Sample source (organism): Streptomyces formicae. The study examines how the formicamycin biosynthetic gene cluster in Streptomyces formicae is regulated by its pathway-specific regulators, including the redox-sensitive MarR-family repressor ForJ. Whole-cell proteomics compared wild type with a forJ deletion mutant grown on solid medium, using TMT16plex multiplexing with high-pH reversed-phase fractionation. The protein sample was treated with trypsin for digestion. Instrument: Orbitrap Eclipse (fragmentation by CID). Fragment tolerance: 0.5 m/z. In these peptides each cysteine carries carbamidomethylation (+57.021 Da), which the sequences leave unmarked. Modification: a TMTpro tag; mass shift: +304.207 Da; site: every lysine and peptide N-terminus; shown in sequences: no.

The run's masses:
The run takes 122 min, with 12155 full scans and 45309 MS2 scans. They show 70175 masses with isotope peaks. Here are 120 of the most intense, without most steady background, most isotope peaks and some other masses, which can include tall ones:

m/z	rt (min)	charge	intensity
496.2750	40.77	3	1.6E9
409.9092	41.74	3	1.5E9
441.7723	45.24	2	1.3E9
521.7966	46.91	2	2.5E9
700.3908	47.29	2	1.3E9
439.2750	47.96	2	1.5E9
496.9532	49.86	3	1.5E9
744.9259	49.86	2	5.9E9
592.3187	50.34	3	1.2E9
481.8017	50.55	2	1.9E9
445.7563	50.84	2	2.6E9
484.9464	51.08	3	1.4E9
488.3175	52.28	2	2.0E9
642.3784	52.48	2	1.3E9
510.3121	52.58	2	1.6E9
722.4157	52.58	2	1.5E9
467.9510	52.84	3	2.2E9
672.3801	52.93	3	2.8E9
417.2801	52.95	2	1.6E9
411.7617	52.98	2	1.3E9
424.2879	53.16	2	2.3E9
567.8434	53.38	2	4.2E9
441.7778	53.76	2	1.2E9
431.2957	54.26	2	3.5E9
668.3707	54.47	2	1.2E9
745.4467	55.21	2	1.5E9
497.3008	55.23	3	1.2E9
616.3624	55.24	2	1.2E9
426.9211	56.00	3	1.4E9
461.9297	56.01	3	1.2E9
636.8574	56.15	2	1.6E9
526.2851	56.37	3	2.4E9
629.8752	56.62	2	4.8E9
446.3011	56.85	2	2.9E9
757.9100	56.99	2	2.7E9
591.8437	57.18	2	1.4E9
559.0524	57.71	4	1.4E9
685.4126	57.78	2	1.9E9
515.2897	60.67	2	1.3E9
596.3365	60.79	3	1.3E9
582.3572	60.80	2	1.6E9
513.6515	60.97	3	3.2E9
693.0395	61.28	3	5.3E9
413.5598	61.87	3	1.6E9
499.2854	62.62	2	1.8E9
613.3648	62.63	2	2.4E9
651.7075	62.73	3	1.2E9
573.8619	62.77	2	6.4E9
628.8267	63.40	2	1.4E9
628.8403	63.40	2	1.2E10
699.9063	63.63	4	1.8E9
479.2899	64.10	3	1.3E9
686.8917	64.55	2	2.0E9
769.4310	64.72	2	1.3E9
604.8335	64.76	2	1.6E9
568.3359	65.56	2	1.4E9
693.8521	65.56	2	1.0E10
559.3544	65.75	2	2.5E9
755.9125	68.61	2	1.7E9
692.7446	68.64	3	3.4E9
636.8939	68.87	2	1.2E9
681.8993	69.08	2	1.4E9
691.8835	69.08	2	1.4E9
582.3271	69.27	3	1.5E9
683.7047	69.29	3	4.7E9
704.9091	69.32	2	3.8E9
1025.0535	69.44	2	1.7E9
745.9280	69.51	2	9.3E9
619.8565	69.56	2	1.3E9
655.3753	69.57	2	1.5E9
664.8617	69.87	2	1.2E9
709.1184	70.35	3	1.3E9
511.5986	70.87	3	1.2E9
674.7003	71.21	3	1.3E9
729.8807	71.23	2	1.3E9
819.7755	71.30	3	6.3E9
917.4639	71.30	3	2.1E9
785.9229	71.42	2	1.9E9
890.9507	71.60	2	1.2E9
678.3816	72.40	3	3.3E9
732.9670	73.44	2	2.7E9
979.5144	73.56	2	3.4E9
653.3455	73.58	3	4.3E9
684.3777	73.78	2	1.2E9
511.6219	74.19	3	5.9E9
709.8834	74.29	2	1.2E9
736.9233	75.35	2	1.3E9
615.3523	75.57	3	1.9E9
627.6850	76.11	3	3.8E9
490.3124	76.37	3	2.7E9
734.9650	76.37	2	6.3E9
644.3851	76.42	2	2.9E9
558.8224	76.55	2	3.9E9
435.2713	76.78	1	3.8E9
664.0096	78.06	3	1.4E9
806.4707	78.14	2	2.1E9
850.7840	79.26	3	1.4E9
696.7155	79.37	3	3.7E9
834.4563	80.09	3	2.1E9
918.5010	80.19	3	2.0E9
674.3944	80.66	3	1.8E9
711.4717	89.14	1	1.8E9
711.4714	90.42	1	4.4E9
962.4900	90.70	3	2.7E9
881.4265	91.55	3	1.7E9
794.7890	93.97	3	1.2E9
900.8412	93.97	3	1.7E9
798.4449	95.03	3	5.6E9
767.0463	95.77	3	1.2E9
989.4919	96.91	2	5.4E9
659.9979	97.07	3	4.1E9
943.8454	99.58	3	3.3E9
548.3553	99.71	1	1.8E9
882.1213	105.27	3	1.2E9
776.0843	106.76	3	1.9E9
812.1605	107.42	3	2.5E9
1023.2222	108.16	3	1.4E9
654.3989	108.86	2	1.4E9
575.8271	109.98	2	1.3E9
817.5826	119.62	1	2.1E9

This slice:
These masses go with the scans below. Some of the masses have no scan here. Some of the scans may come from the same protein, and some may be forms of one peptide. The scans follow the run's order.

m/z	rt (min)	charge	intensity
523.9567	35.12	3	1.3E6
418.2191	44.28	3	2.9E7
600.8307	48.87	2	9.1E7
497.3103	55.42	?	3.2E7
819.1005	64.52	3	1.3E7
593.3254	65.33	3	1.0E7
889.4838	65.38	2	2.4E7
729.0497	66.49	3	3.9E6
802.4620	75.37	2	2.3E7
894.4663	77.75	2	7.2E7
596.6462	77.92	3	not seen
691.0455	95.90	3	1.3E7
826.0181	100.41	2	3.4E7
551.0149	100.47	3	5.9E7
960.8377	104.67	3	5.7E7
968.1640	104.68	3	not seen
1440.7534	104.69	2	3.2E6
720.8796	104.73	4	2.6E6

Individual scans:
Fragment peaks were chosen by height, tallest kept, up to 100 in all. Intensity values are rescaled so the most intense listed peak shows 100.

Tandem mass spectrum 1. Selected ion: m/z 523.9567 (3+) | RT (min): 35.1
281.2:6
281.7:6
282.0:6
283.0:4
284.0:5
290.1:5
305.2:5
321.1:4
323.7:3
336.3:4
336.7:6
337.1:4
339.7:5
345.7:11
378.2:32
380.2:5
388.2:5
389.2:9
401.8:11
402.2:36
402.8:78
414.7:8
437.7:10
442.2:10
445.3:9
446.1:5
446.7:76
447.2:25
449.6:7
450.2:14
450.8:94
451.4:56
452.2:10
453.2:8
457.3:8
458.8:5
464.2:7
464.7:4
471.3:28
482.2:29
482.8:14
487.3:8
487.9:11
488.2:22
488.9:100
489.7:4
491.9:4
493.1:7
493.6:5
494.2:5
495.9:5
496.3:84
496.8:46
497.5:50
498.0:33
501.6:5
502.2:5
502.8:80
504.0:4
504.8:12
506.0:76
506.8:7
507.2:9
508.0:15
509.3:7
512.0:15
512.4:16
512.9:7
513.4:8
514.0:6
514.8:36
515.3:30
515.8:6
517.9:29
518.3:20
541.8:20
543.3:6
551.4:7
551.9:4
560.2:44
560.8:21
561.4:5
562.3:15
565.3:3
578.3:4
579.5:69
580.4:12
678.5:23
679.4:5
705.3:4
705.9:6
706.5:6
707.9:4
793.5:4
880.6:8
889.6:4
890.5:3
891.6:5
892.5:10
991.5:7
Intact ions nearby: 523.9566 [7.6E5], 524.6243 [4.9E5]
What it could be:
1. HTM[Oxidation]SDVQK (99%)
Protein: NADH-ubiquinone oxidoreductase chain M (KY5_4719, A0A291QE09)
Annotated peaks:
* 496.3 = b6^2+
* 446.7 = b5^2+
* 579.5 = y2
* 451.4 = y1
* 560.2 = b7^2+
* 514.8 = y6^2+
* 515.3 = a2
* 678.5 = y3
* 518.3 = prec-18^3+
* 562.3 = y2-17
* 580.4 = y2 M+1
* 345.7 = b3^2+
* 442.2 = b1
* 452.2 = y1 M+1
* 437.7 = b5-18^2+
* 892.5 = b5
* 389.2 = b4^2+
* 487.3 = b6-18^2+
* 880.6 = y5
* 991.5 = b6
* 543.3 = b2
* 679.4 = y3 M+1
* 793.5 = y4

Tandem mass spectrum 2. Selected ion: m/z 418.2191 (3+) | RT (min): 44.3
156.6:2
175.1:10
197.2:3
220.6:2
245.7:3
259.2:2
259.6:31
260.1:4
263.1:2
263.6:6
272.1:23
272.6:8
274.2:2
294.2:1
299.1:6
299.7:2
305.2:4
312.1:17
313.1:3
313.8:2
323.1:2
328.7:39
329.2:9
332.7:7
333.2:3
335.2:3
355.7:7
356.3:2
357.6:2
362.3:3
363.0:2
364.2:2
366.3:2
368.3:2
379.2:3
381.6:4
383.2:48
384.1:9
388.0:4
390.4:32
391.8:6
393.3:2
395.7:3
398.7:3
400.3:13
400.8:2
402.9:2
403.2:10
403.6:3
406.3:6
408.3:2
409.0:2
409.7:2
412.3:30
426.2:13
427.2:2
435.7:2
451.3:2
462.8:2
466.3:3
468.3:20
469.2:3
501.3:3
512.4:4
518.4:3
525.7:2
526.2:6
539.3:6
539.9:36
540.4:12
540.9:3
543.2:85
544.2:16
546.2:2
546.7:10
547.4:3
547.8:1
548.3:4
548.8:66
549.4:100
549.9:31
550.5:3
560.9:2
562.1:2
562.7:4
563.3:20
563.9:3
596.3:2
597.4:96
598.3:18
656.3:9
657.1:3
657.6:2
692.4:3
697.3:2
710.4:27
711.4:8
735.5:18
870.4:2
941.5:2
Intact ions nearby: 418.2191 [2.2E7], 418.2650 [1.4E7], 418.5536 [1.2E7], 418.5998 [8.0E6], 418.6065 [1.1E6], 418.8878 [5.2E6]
What it could be:
1. YEICAHR (99%)
Protein: alpha-mannosidase (KY5_6388c, A0A291QIR7)
Annotated peaks:
* 597.4 = b2
* 543.2 = y4
* 383.2 = y3
* 328.7 = y5^2+
* 539.9 = b6^2+
* 412.3 = prec-18^3+
* 710.4 = b3
* 272.1 = y4^2+
* 468.3 = b1
* 598.3 = b2 M+1
* 312.1 = y2
* 544.2 = y4 M+1
* 175.1 = y1
* 384.1 = y3 M+1
* 656.3 = y5
* 711.4 = b3 M+1
* 692.4 = b3-18
* 469.2 = b1 M+1
* 393.3 = y6^2+
* 941.5 = b5
* 435.7 = b4^2+

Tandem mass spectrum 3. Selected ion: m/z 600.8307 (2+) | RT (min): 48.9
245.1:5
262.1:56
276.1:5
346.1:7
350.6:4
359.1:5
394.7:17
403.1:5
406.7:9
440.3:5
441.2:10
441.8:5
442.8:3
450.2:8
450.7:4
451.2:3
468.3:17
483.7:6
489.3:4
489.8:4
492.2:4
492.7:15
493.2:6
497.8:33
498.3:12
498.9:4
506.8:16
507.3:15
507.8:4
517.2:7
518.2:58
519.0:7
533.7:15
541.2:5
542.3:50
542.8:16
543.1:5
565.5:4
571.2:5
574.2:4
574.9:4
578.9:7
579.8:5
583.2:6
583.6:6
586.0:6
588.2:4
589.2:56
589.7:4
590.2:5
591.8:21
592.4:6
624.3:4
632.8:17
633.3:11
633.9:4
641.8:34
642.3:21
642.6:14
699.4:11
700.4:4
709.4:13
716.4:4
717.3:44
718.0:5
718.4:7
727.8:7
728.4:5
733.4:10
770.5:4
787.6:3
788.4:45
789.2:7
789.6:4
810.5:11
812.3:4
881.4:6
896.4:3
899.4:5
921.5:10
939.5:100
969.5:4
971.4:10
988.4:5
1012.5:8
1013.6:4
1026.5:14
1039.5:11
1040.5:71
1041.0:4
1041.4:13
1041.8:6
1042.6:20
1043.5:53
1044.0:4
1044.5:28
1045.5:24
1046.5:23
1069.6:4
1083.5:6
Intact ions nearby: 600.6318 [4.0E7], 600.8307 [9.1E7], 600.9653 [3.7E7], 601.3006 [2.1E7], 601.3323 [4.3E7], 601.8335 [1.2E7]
What it could be:
1. YQLTESR (85%)
Protein: NADH-ubiquinone oxidoreductase chain M (KY5_4719, A0A291QE09)
Annotated peaks:
* 939.5 = b5
* 262.1 = y2
* 591.8 = prec-18^2+
* 468.3 = b1
* 1026.5 = b6
* 709.4 = b3
* 810.5 = b4
* 921.5 = b5-18
* 733.4 = y6
* 245.1 = y2-17
* 440.3 = a1
* 492.2 = y4

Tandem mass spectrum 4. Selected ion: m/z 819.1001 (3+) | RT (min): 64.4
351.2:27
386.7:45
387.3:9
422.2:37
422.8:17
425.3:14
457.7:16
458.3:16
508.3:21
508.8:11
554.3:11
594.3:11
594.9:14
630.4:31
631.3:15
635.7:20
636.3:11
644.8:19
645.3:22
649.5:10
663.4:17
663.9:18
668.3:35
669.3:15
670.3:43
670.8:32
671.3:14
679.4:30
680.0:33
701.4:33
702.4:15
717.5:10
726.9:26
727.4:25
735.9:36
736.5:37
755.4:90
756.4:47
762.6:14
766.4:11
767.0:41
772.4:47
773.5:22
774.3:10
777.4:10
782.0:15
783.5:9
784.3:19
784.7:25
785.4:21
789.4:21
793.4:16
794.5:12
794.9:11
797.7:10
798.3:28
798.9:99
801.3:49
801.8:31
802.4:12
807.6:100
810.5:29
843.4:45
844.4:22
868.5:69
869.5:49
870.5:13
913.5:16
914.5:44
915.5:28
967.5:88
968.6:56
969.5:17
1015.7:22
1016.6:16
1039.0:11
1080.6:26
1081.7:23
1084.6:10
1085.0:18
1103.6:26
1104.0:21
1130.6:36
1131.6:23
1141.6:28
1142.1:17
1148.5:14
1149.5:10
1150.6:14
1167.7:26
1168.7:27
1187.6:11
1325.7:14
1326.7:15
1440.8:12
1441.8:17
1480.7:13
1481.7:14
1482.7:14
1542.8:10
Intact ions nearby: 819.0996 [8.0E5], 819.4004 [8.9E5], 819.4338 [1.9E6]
What it could be:
1. GPGGGAAAATDGTSIVLSNEHLR (99%)
Protein: alpha-mannosidase (KY5_6388c, A0A291QIR7)
Annotated peaks:
* 755.4 = y6
* 967.5 = y8
* 868.5 = y7
* 968.6 = y8 M+1
* 869.5 = y7 M+1
* 756.4 = y6 M+1
* 772.4 = b7
* 843.4 = b8
* 914.5 = b9
* 1130.6 = b11
* 735.9 = b15-18^2+
* 668.3 = y5
* 701.4 = b6
* 630.4 = b5
* 679.4 = b14-18^2+
* 915.5 = b9 M+1
* 1167.7 = y10
* 1080.6 = y9
* 1131.6 = b11 M+1
* 645.3 = b13^2+
* 844.4 = b8 M+1
* 773.5 = b7 M+1
* 785.4 = b16-18^2+
* 1085.0 = b21^2+
* 663.4 = y12^2+
* 913.5 = y18^2+
* 702.4 = b6 M+1
* 669.3 = y5 M+1
* 631.3 = b5 M+1
* 425.3 = y3
* 1150.6 = y10-17
* 1325.7 = y12
* 1440.8 = y13
* 1187.6 = b12
* 594.3 = b12^2+
* 554.3 = y4

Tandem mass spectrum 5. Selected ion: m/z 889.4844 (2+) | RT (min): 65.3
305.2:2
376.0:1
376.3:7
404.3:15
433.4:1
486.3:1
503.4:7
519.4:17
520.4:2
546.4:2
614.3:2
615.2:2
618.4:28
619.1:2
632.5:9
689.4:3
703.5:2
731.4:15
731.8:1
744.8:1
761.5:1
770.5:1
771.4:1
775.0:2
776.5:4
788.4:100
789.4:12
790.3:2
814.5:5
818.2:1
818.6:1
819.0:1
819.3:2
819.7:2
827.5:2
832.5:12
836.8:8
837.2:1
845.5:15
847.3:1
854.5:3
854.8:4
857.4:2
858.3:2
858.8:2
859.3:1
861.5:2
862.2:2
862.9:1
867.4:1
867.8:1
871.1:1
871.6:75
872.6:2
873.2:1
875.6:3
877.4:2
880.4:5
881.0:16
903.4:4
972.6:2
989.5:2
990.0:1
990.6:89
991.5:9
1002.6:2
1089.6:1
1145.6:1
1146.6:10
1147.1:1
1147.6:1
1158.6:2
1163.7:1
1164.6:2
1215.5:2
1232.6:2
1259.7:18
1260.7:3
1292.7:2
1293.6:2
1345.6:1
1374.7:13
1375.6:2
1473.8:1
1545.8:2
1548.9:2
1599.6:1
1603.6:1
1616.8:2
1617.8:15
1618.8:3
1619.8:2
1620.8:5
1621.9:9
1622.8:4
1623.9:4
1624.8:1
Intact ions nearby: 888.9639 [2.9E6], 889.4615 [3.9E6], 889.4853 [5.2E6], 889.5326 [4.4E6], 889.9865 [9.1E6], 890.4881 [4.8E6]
What it could be:
1. VDIGSVDPATGSVTR (99%)
Protein: Uncharacterized protein (KY5_0716, A0A291Q2N8)
Annotated peaks:
* 788.4 = y8
* 990.6 = b7
* 1259.7 = y13 or b10
* 519.4 = y5 or b2
* 404.3 = b1
* 1374.7 = y14
* 789.4 = y8 M+1
* 1146.6 = y12
* 632.5 = b3
* 991.5 = b7 M+1
* 376.3 = a1
* 880.4 = prec-18^2+
* 776.5 = b5
* 903.4 = y9
* 875.6 = b6
* 689.4 = b4
* 614.3 = b3-18
* 1375.6 = y14 M+1

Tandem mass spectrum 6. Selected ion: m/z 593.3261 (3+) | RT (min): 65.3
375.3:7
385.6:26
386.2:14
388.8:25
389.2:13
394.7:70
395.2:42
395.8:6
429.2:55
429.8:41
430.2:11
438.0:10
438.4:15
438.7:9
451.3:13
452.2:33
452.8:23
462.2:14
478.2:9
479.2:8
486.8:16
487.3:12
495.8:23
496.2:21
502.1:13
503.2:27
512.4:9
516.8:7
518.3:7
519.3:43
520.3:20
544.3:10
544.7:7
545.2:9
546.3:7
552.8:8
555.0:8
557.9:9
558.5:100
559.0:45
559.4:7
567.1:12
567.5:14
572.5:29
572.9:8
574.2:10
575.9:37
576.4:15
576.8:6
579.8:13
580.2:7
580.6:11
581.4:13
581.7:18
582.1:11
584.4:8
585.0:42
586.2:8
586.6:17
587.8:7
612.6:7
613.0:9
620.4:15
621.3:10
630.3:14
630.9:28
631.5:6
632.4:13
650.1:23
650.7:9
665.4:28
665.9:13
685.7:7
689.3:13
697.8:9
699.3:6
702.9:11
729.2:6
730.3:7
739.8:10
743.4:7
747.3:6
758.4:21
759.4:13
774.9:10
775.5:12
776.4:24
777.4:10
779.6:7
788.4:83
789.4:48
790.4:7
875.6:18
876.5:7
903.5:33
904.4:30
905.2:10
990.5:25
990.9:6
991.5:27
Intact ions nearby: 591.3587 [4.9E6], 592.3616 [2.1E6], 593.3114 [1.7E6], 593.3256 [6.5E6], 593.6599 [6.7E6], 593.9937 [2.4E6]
The same neutral mass as scan 5, in a different charge state and at about the same time. The peaks in common include scan 5's b3, b4, b5, b6, b7, y8 and y9.
What it could be:
1. VDIGSVDPATGSVTR (99%)
Protein: Uncharacterized protein (KY5_0716, A0A291Q2N8)
Annotated peaks:
* 788.4 = y8
* 394.7 = y8^2+
* 789.4 = y8 M+1
* 519.3 = y5 or b2
* 452.2 = y9^2+
* 903.5 = y9
* 990.5 = b7
* 776.4 = b5
* 495.8 = b7^2+
* 758.4 = b5-18
* 875.6 = b6
* 620.4 = y6
* 462.2 = y4
* 630.3 = y13^2+ or b10^2+
* 689.3 = b4
* 759.4 = b5-18 M+1
* 632.4 = b3
* 579.8 = b9^2+
* 544.3 = b8^2+
* 777.4 = b5 M+1
* 375.3 = y3
* 876.5 = b6 M+1

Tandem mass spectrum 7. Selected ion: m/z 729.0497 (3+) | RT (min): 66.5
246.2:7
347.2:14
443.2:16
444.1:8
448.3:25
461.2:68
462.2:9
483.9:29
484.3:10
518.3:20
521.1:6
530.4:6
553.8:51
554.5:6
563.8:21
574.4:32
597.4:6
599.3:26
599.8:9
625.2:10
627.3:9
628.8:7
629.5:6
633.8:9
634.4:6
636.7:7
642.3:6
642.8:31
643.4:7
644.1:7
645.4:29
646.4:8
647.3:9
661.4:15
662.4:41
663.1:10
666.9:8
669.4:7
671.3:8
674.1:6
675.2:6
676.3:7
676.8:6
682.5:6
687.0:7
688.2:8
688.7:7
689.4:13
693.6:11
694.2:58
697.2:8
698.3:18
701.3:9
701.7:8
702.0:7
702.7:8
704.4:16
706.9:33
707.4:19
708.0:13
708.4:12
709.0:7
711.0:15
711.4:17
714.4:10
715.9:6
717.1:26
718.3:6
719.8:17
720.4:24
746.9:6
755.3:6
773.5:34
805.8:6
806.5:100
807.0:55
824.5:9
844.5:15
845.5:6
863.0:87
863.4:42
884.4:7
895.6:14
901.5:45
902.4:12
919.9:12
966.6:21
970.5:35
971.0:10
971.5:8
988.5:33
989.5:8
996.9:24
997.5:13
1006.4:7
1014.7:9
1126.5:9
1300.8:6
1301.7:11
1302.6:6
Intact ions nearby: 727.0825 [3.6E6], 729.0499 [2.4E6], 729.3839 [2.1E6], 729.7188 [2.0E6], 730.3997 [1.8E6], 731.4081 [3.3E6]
What it could be:
1. VASVYAACASGAQAINTAR (99%)
Protein: Putative nonspecific lipid-transfer protein (KY5_1127, A0A291Q3T1)
Annotated peaks:
* 806.5 = b14^2+ or b5-18
* 863.0 = b15^2+
* 461.2 = y4
* 901.5 = y9
* 662.4 = b11-18^2+
* 970.5 = b17^2+
* 773.5 = y7
* 706.9 = b12^2+
* 988.5 = y10
* 574.4 = y5
* 642.8 = b10^2+
* 645.4 = y6
* 599.3 = b9^2+
* 966.6 = b7
* 661.4 = b4
* 844.5 = y8
* 895.6 = b6
* 347.2 = y3
* 919.9 = b16^2+
* 902.4 = y9 M+1
* 1126.5 = b8
* 462.2 = y4 M+1
* 633.8 = b10-18^2+
* 627.3 = y6-18
* 824.5 = b5
* 646.4 = y6 M+1
* 989.5 = y10 M+1
* 671.3 = b11^2+
* 246.2 = y2
* 884.4 = y9-17
* 845.5 = y8 M+1
* 530.4 = y11^2+

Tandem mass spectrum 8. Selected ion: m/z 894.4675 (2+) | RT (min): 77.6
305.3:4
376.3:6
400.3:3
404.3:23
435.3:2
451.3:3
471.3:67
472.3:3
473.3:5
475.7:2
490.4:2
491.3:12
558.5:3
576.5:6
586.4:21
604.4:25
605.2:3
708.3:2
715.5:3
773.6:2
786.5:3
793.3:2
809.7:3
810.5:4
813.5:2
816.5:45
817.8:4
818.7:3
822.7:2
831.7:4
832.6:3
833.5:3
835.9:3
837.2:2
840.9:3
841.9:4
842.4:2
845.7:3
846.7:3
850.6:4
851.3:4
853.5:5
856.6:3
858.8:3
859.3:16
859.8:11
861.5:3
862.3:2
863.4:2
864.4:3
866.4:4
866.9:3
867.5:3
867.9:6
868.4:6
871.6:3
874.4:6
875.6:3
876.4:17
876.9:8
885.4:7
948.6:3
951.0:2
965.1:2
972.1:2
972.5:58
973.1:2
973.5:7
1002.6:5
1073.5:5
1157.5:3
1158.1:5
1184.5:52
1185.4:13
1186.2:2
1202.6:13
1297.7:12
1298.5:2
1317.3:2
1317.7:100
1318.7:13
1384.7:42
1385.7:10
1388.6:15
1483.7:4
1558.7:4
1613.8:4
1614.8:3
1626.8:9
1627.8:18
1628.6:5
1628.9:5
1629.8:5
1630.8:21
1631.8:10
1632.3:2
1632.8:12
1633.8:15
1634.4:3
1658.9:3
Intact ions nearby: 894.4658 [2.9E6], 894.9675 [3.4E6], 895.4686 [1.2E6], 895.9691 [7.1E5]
What it could be:
1. VSLPDWAEDAPQR (99%)
Protein: Putative peptidase (KY5_4292c, A0A291QBY5)
Annotated peaks:
* 1317.7 = b9
* 471.3 = y4
* 972.5 = y8
* 1184.5 = y10
* 816.5 = b5
* 1384.7 = y12
* 604.4 = b3
* 404.3 = b1
* 586.4 = b3-18 or y5
* 1388.6 = b10
* 1202.6 = b8
* 1318.7 = b9 M+1
* 1185.4 = y10 M+1
* 1297.7 = y11
* 491.3 = b2
* 1385.7 = y12 M+1
* 376.3 = a1
* 473.3 = b2-18
* 1002.6 = b6
* 1073.5 = b7
* 1613.8 = b12
* 400.3 = y3
* 472.3 = y4 M+1
* 786.5 = y7
* 1614.8 = b12 M+1
* 1298.5 = y11 M+1

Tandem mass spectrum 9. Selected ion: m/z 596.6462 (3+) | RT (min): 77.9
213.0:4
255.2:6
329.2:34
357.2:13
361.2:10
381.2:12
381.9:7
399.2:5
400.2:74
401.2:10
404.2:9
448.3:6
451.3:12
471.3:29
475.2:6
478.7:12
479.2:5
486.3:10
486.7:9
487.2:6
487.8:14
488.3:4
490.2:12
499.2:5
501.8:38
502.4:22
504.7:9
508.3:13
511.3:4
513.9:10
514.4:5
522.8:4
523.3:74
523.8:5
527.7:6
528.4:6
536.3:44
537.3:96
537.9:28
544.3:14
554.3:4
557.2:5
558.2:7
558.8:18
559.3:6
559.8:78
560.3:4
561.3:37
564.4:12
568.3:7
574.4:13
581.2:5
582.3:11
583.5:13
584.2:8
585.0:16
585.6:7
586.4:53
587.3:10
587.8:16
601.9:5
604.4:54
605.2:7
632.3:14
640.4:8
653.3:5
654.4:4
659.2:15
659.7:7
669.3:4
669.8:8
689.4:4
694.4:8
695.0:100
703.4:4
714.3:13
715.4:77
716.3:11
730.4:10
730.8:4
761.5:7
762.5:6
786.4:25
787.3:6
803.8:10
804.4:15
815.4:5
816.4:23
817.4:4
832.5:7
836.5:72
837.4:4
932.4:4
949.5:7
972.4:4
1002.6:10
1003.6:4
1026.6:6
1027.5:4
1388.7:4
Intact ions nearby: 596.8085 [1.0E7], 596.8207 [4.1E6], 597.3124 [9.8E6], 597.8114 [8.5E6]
The same neutral mass as scan 8, in a different charge state and at about the same time. Recurring here: scan 8's b3, b5, b6, b10, y3, y4, y7 and y8.
What it could be:
1. VSLPDWAEDAPQR (99%)
Protein: Putative peptidase (KY5_4292c, A0A291QBY5)
Annotated peaks:
* 695.0 = b10^2+
* 537.3 = b7^2+
* 715.4 = y6
* 400.2 = y3
* 604.4 = b3
* 586.4 = y5
* 501.8 = b6^2+
* 471.3 = y4
* 786.4 = y7
* 816.4 = b5
* 659.2 = b9^2+
* 544.3 = y9^2+
* 716.3 = y6 M+1
* 1002.6 = b6
* 587.3 = y5 M+1
* 401.2 = y3 M+1
* 404.2 = b1
* 486.7 = y8^2+
* 584.2 = y10-17^2+ or y10-18^2+
* 568.3 = y5-18
* 605.2 = b3 M+1
* 787.3 = y7 M+1
* 528.4 = b7-18^2+
* 601.9 = b8^2+
* 1003.6 = b6 M+1
* 972.4 = y8
* 817.4 = b5 M+1
* 1388.7 = b10

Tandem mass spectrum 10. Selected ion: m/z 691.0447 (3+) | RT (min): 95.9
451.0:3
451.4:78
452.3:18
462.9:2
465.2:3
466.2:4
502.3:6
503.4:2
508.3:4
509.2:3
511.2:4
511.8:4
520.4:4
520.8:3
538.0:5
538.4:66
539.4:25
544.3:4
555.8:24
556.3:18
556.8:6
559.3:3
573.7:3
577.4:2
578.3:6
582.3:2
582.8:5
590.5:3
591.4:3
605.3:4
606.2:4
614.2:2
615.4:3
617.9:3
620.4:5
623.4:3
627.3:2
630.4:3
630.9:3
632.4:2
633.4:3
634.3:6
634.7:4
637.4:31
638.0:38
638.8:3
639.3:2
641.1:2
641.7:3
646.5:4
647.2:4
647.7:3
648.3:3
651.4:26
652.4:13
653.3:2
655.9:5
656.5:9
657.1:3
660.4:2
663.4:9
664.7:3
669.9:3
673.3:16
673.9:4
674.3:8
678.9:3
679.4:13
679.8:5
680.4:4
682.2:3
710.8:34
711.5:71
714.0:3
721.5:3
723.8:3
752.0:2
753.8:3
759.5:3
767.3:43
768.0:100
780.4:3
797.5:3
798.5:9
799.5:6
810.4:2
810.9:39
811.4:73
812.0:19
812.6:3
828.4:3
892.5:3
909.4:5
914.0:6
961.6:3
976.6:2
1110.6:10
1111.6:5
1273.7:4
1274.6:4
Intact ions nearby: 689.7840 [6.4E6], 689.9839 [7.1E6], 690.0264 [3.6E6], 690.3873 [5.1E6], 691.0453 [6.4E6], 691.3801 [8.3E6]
What it could be:
1. LDFETEAYFLSK (99%)
Protein: 5-hydroxyisourate hydrolase (KY5_6543, A0A291QIM1)
Annotated peaks:
* 451.4 = y1
* 538.4 = y2
* 767.3 = b10^2+
* 810.9 = b11^2+
* 710.8 = b9^2+
* 637.4 = b8^2+
* 651.4 = y3
* 539.4 = y2 M+1
* 555.8 = b7^2+
* 452.3 = y1 M+1
* 1110.6 = b7
* 663.4 = b3-17
* 798.5 = y4
* 1111.6 = b7 M+1
* 1273.7 = b8
* 961.6 = y5
* 892.5 = b5-18

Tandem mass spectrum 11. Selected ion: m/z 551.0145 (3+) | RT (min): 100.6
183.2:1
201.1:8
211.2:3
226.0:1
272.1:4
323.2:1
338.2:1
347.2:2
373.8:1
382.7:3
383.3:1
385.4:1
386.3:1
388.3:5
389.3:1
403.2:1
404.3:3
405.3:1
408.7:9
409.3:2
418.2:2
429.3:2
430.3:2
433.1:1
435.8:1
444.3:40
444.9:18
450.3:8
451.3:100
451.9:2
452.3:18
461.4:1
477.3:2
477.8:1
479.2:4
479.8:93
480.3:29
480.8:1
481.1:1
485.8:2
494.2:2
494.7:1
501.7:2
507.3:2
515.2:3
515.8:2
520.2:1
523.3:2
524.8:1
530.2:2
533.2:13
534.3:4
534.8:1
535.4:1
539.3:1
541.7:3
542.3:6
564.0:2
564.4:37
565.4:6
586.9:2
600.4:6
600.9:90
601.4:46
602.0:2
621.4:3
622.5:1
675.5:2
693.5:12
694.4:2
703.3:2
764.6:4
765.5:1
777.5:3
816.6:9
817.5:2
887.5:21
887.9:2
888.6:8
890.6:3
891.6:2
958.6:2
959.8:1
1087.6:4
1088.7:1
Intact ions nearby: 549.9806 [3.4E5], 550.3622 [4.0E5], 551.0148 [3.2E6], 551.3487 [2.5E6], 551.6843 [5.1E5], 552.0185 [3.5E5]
What it could be:
1. GLLDLAAELK (99%)
Protein: Ornithine carbamoyltransferase (KY5_6118, A0A291QHZ9)
Annotated peaks:
* 451.3 = y1
* 479.8 = b7^2+
* 600.9 = b9^2+
* 444.3 = b6^2+
* 564.4 = y2
* 887.5 = b6
* 693.5 = y3
* 816.6 = b5
* 408.7 = b5^2+
* 565.4 = y2 M+1
* 1087.6 = b8
* 764.6 = y4
* 382.7 = y4^2+
* 703.3 = b4
* 694.4 = y3 M+1
* 347.2 = y3^2+
* 418.2 = y5^2+
* 523.3 = y7-18^2+
* 1088.7 = b8 M+1
* 765.5 = y4 M+1

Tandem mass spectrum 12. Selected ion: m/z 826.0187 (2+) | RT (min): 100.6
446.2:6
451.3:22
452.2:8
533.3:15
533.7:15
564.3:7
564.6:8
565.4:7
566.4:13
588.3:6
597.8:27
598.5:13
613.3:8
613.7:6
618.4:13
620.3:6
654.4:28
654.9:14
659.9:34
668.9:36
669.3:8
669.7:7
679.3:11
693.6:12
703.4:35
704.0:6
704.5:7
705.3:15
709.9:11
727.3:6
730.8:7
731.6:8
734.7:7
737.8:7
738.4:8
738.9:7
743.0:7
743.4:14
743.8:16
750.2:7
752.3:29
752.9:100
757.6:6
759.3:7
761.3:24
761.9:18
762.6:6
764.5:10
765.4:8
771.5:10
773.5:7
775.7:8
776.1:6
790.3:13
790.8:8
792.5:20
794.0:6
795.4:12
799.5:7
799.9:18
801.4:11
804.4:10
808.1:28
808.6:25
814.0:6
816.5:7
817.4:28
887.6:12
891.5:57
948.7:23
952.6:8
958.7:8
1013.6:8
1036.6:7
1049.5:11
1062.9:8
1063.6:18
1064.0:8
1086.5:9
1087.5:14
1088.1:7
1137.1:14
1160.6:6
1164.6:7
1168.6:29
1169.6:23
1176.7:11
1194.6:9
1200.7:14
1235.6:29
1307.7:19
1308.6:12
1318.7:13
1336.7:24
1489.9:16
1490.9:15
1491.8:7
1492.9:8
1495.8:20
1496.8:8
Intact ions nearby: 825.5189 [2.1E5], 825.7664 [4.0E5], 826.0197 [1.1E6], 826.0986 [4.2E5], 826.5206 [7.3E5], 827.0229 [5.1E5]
Same neutral mass as scan 11, in a different charge state and at about the same time. The peaks in common include that scan's b4, b5, b6, b8, y1, y2, y3 and y4.
What it could be:
1. GLLDLAAELK (90%)
Protein: Ornithine carbamoyltransferase (KY5_6118, A0A291QHZ9)
Annotated peaks:
* 703.4 = b4
* 948.7 = y6
* 451.3 = y1
* 1063.6 = y7
* 1087.5 = b8
* 1200.7 = b9
* 693.6 = y3
* 887.6 = b6
* 1176.7 = y8
* 764.5 = y4
* 958.7 = b7
* 452.2 = y1 M+1
* 564.3 = y2
* 816.5 = b5
* 588.3 = b3

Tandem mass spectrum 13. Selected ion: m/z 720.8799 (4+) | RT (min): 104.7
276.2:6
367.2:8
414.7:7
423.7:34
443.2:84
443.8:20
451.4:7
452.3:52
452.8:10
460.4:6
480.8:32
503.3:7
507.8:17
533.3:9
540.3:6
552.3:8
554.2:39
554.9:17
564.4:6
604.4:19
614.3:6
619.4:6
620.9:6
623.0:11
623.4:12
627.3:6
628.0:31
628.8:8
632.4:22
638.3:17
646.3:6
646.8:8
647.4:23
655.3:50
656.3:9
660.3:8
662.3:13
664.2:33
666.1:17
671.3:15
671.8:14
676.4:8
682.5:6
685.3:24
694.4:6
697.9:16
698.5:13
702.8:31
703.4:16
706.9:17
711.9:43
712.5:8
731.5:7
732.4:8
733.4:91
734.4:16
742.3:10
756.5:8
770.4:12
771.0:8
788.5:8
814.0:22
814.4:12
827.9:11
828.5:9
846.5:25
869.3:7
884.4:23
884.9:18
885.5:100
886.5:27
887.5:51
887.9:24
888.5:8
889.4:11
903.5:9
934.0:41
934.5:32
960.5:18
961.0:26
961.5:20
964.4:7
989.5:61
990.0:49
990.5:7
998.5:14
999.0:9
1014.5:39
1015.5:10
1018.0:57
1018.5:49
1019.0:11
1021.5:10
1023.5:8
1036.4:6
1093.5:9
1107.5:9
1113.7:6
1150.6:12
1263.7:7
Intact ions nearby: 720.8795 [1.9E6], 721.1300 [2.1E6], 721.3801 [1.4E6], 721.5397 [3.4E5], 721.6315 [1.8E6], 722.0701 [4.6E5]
What it could be:
1. EVAEIGGFFDGLDLVEPGVEQVTR (99%)
Protein: S-adenosyl methyltransferase (KY5_6583c, A0A291QIR1)
Annotated peaks:
* 885.5 = y8
* 733.4 = b4
* 989.5 = y18^2+
* 1018.0 = y19^2+
* 887.5 = y16^2+
* 934.0 = b15^2+
* 1014.5 = y9
* 886.5 = y8 M+1
* 961.0 = y17^2+
* 846.5 = b5
* 632.4 = y5
* 814.0 = y15^2+
* 604.4 = b3
* 960.5 = b7
* 507.8 = y9^2+
* 734.4 = b4 M+1
* 671.3 = y12^2+
* 998.5 = b16^2+
* 770.4 = b12^2+ or y7-18
* 827.9 = b13^2+
* 1015.5 = y9 M+1
* 533.3 = b2
* 1107.5 = b8
* 903.5 = b6
* 788.5 = y7
* 756.5 = y14^2+
* 503.3 = y4
* 731.5 = y6
* 276.2 = y2
* 614.3 = y5-18
* 1113.7 = y10

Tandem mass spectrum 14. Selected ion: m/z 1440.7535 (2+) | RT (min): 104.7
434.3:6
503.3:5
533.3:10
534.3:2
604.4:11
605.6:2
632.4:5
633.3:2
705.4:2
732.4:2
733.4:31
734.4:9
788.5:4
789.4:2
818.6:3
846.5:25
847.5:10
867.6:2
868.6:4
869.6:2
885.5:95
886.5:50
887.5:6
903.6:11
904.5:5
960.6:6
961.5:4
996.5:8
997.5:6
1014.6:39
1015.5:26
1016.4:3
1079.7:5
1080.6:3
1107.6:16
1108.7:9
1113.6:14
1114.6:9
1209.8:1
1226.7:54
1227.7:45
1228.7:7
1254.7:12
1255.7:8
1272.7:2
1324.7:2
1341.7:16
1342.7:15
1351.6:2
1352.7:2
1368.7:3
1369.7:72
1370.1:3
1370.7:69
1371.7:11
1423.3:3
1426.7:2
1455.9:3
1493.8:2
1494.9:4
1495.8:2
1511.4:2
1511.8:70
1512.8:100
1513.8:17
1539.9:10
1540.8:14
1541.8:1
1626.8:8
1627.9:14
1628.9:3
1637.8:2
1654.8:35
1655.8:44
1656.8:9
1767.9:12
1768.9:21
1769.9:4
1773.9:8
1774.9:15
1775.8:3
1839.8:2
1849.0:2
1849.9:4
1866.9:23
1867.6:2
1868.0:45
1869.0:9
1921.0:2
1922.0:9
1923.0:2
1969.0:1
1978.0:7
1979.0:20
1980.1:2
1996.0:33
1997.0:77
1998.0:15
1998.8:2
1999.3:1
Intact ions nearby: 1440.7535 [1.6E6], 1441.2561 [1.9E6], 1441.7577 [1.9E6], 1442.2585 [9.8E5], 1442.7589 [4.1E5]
The same neutral mass as scan 13, at another charge and at about the same time. The peaks in common include that scan's b7, b8, y4, y5, y7, y8, y9 and y10.
What it could be:
1. EVAEIGGFFDGLDLVEPGVEQVTR (99%)
Protein: S-adenosyl methyltransferase (KY5_6583c, A0A291QIR1)
Annotated peaks:
* 885.5 = y8
* 1369.7 = b10
* 1511.8 = y14
* 1226.7 = y11
* 886.5 = y8 M+1
* 1227.7 = y11 M+1
* 1655.8 = b13 M+1
* 1014.6 = y9
* 1654.8 = b13
* 1996.0 = b16
* 733.4 = b4
* 1015.5 = y9 M+1
* 846.5 = b5
* 1866.9 = b15
* 1979.0 = b16-17
* 1107.6 = b8
* 1341.7 = y12
* 1342.7 = y12 M+1
* 1113.6 = y10
* 1254.7 = b9
* 1767.9 = b14
* 903.6 = b6
* 604.4 = b3
* 1539.9 = b12
* 847.5 = b5 M+1
* 533.3 = b2
* 1108.7 = b8 M+1
* 734.4 = b4 M+1
* 1114.6 = y10 M+1
* 1255.7 = b9 M+1
* 1773.9 = y16
* 996.5 = y9-18
* 960.6 = b7
* 434.3 = b1
* 904.5 = b6 M+1
* 632.4 = y5
* 1079.7 = a8
* 503.3 = y4
* 788.5 = y7
* 1494.9 = y14-17
* 961.5 = b7 M+1
* 868.6 = y8-17
* 818.6 = a5
* 1352.7 = b10-17
* 1351.6 = b10-18
* 867.6 = y8-18
* 705.4 = a4
* 1921.0 = y17
* 1980.1 = b16-17 M+1
* 1637.8 = b13-17
* 1493.8 = y14-18
* 789.4 = y7 M+1
* 534.3 = b2 M+1
* 1426.7 = b11
* 1849.0 = b15-18
* 1324.7 = y12-17
* 1495.8 = y14-17 M+1
* 869.6 = y8-17 M+1
* 633.3 = y5 M+1

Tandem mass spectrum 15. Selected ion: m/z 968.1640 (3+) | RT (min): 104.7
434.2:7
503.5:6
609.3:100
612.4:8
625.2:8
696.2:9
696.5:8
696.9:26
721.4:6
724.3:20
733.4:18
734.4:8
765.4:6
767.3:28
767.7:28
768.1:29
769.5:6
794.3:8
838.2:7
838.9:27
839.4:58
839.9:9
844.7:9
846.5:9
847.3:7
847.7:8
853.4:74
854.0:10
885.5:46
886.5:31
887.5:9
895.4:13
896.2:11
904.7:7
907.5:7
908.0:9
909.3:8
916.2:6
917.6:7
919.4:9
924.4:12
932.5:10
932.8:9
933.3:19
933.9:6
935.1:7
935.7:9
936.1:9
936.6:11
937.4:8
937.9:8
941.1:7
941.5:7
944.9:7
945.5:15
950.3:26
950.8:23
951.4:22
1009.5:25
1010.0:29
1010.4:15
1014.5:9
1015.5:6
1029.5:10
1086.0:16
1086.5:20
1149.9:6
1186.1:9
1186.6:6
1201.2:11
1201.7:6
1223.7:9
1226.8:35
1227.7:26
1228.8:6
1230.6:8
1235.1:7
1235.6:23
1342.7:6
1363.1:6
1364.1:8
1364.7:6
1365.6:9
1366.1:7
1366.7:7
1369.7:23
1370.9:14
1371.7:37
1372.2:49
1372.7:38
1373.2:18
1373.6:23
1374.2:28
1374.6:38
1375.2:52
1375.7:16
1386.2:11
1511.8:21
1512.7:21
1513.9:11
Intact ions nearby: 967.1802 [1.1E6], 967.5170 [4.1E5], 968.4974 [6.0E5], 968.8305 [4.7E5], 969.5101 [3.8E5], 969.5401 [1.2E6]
What it could be:
1. EVAEIGGFFDGLDLVEPGVEQVTR with a sodium ion in place of a proton (+21.982 Da) (unlocalised) (40%)
Protein: S-adenosyl methyltransferase (KY5_6583c, A0A291QIR1), if the peptide is right
Annotated peaks:
* 839.4 = b13^2+
* 885.5 = y8
* 1226.8 = y11
* 886.5 = y8 M+1
* 767.7 = y14^2+
* 1227.7 = y11 M+1
* 1009.5 = b16^2+
* 1235.6 = y23^2+
* 1369.7 = b10
* 1086.5 = b18^2+
* 733.4 = b4
* 1370.9 = b10 M+1
* 895.4 = b14^2+
* 1029.5 = y19^2+
* 1014.5 = y9
* 936.1 = b15-18^2+
* 846.5 = b5
* 734.4 = b4 M+1
* 944.9 = b15^2+
* 434.2 = b1
* 1364.7 = b23^2+
* 1149.9 = y21^2+
* 503.5 = y4
* 1015.5 = y9 M+1

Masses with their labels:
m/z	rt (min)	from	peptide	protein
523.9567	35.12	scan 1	HTM[Oxidation]SDVQK	NADH-ubiquinone oxidoreductase chain M (A0A291QE09)
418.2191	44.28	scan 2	YEICAHR	alpha-mannosidase (A0A291QIR7)
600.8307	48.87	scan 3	YQLTESR	NADH-ubiquinone oxidoreductase chain M (A0A291QE09)
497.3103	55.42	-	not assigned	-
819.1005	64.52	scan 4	GPGGGAAAATDGTSIVLSNEHLR	alpha-mannosidase (A0A291QIR7)
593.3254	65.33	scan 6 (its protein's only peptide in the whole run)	VDIGSVDPATGSVTR	Uncharacterized protein (A0A291Q2N8) (rests on one peptide)
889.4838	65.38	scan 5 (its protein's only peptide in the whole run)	VDIGSVDPATGSVTR	Uncharacterized protein (A0A291Q2N8) (rests on one peptide)
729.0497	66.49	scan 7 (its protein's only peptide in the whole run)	VASVYAACASGAQAINTAR	Putative nonspecific lipid-transfer protein (A0A291Q3T1) (rests on one peptide)
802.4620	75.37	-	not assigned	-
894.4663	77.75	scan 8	VSLPDWAEDAPQR	Putative peptidase (A0A291QBY5)
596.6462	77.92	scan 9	VSLPDWAEDAPQR	Putative peptidase (A0A291QBY5)
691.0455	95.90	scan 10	LDFETEAYFLSK	5-hydroxyisourate hydrolase (A0A291QIM1)
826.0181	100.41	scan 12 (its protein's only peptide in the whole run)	GLLDLAAELK	Ornithine carbamoyltransferase (A0A291QHZ9) (rests on one peptide)
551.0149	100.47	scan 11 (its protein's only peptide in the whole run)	GLLDLAAELK	Ornithine carbamoyltransferase (A0A291QHZ9) (rests on one peptide)
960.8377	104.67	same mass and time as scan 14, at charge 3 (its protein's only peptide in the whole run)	EVAEIGGFFDGLDLVEPGVEQVTR	S-adenosyl methyltransferase (A0A291QIR1) (rests on one peptide)
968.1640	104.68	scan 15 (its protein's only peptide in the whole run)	EVAEIGGFFDGLDLVEPGVEQVTR + a sodium ion in place of a proton (+21.982 Da) (site open) (only a guess)	S-adenosyl methyltransferase (A0A291QIR1), if the peptide is right (rests on one peptide)
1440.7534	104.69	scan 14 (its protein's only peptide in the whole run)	EVAEIGGFFDGLDLVEPGVEQVTR	S-adenosyl methyltransferase (A0A291QIR1) (rests on one peptide)
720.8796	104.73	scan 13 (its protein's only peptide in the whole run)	EVAEIGGFFDGLDLVEPGVEQVTR	S-adenosyl methyltransferase (A0A291QIR1) (rests on one peptide)

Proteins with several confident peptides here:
- Scans 1 and 3: 2 peptides of NADH-ubiquinone oxidoreductase chain M (KY5_4719, A0A291QE09). These scans cover residues 60-66 and 505-512 of its 523 residues.
- Scans 2 and 4: 2 peptides of alpha-mannosidase (KY5_6388c, A0A291QIR7). These scans cover residues 663-685 and 834-840 of its 1018 residues.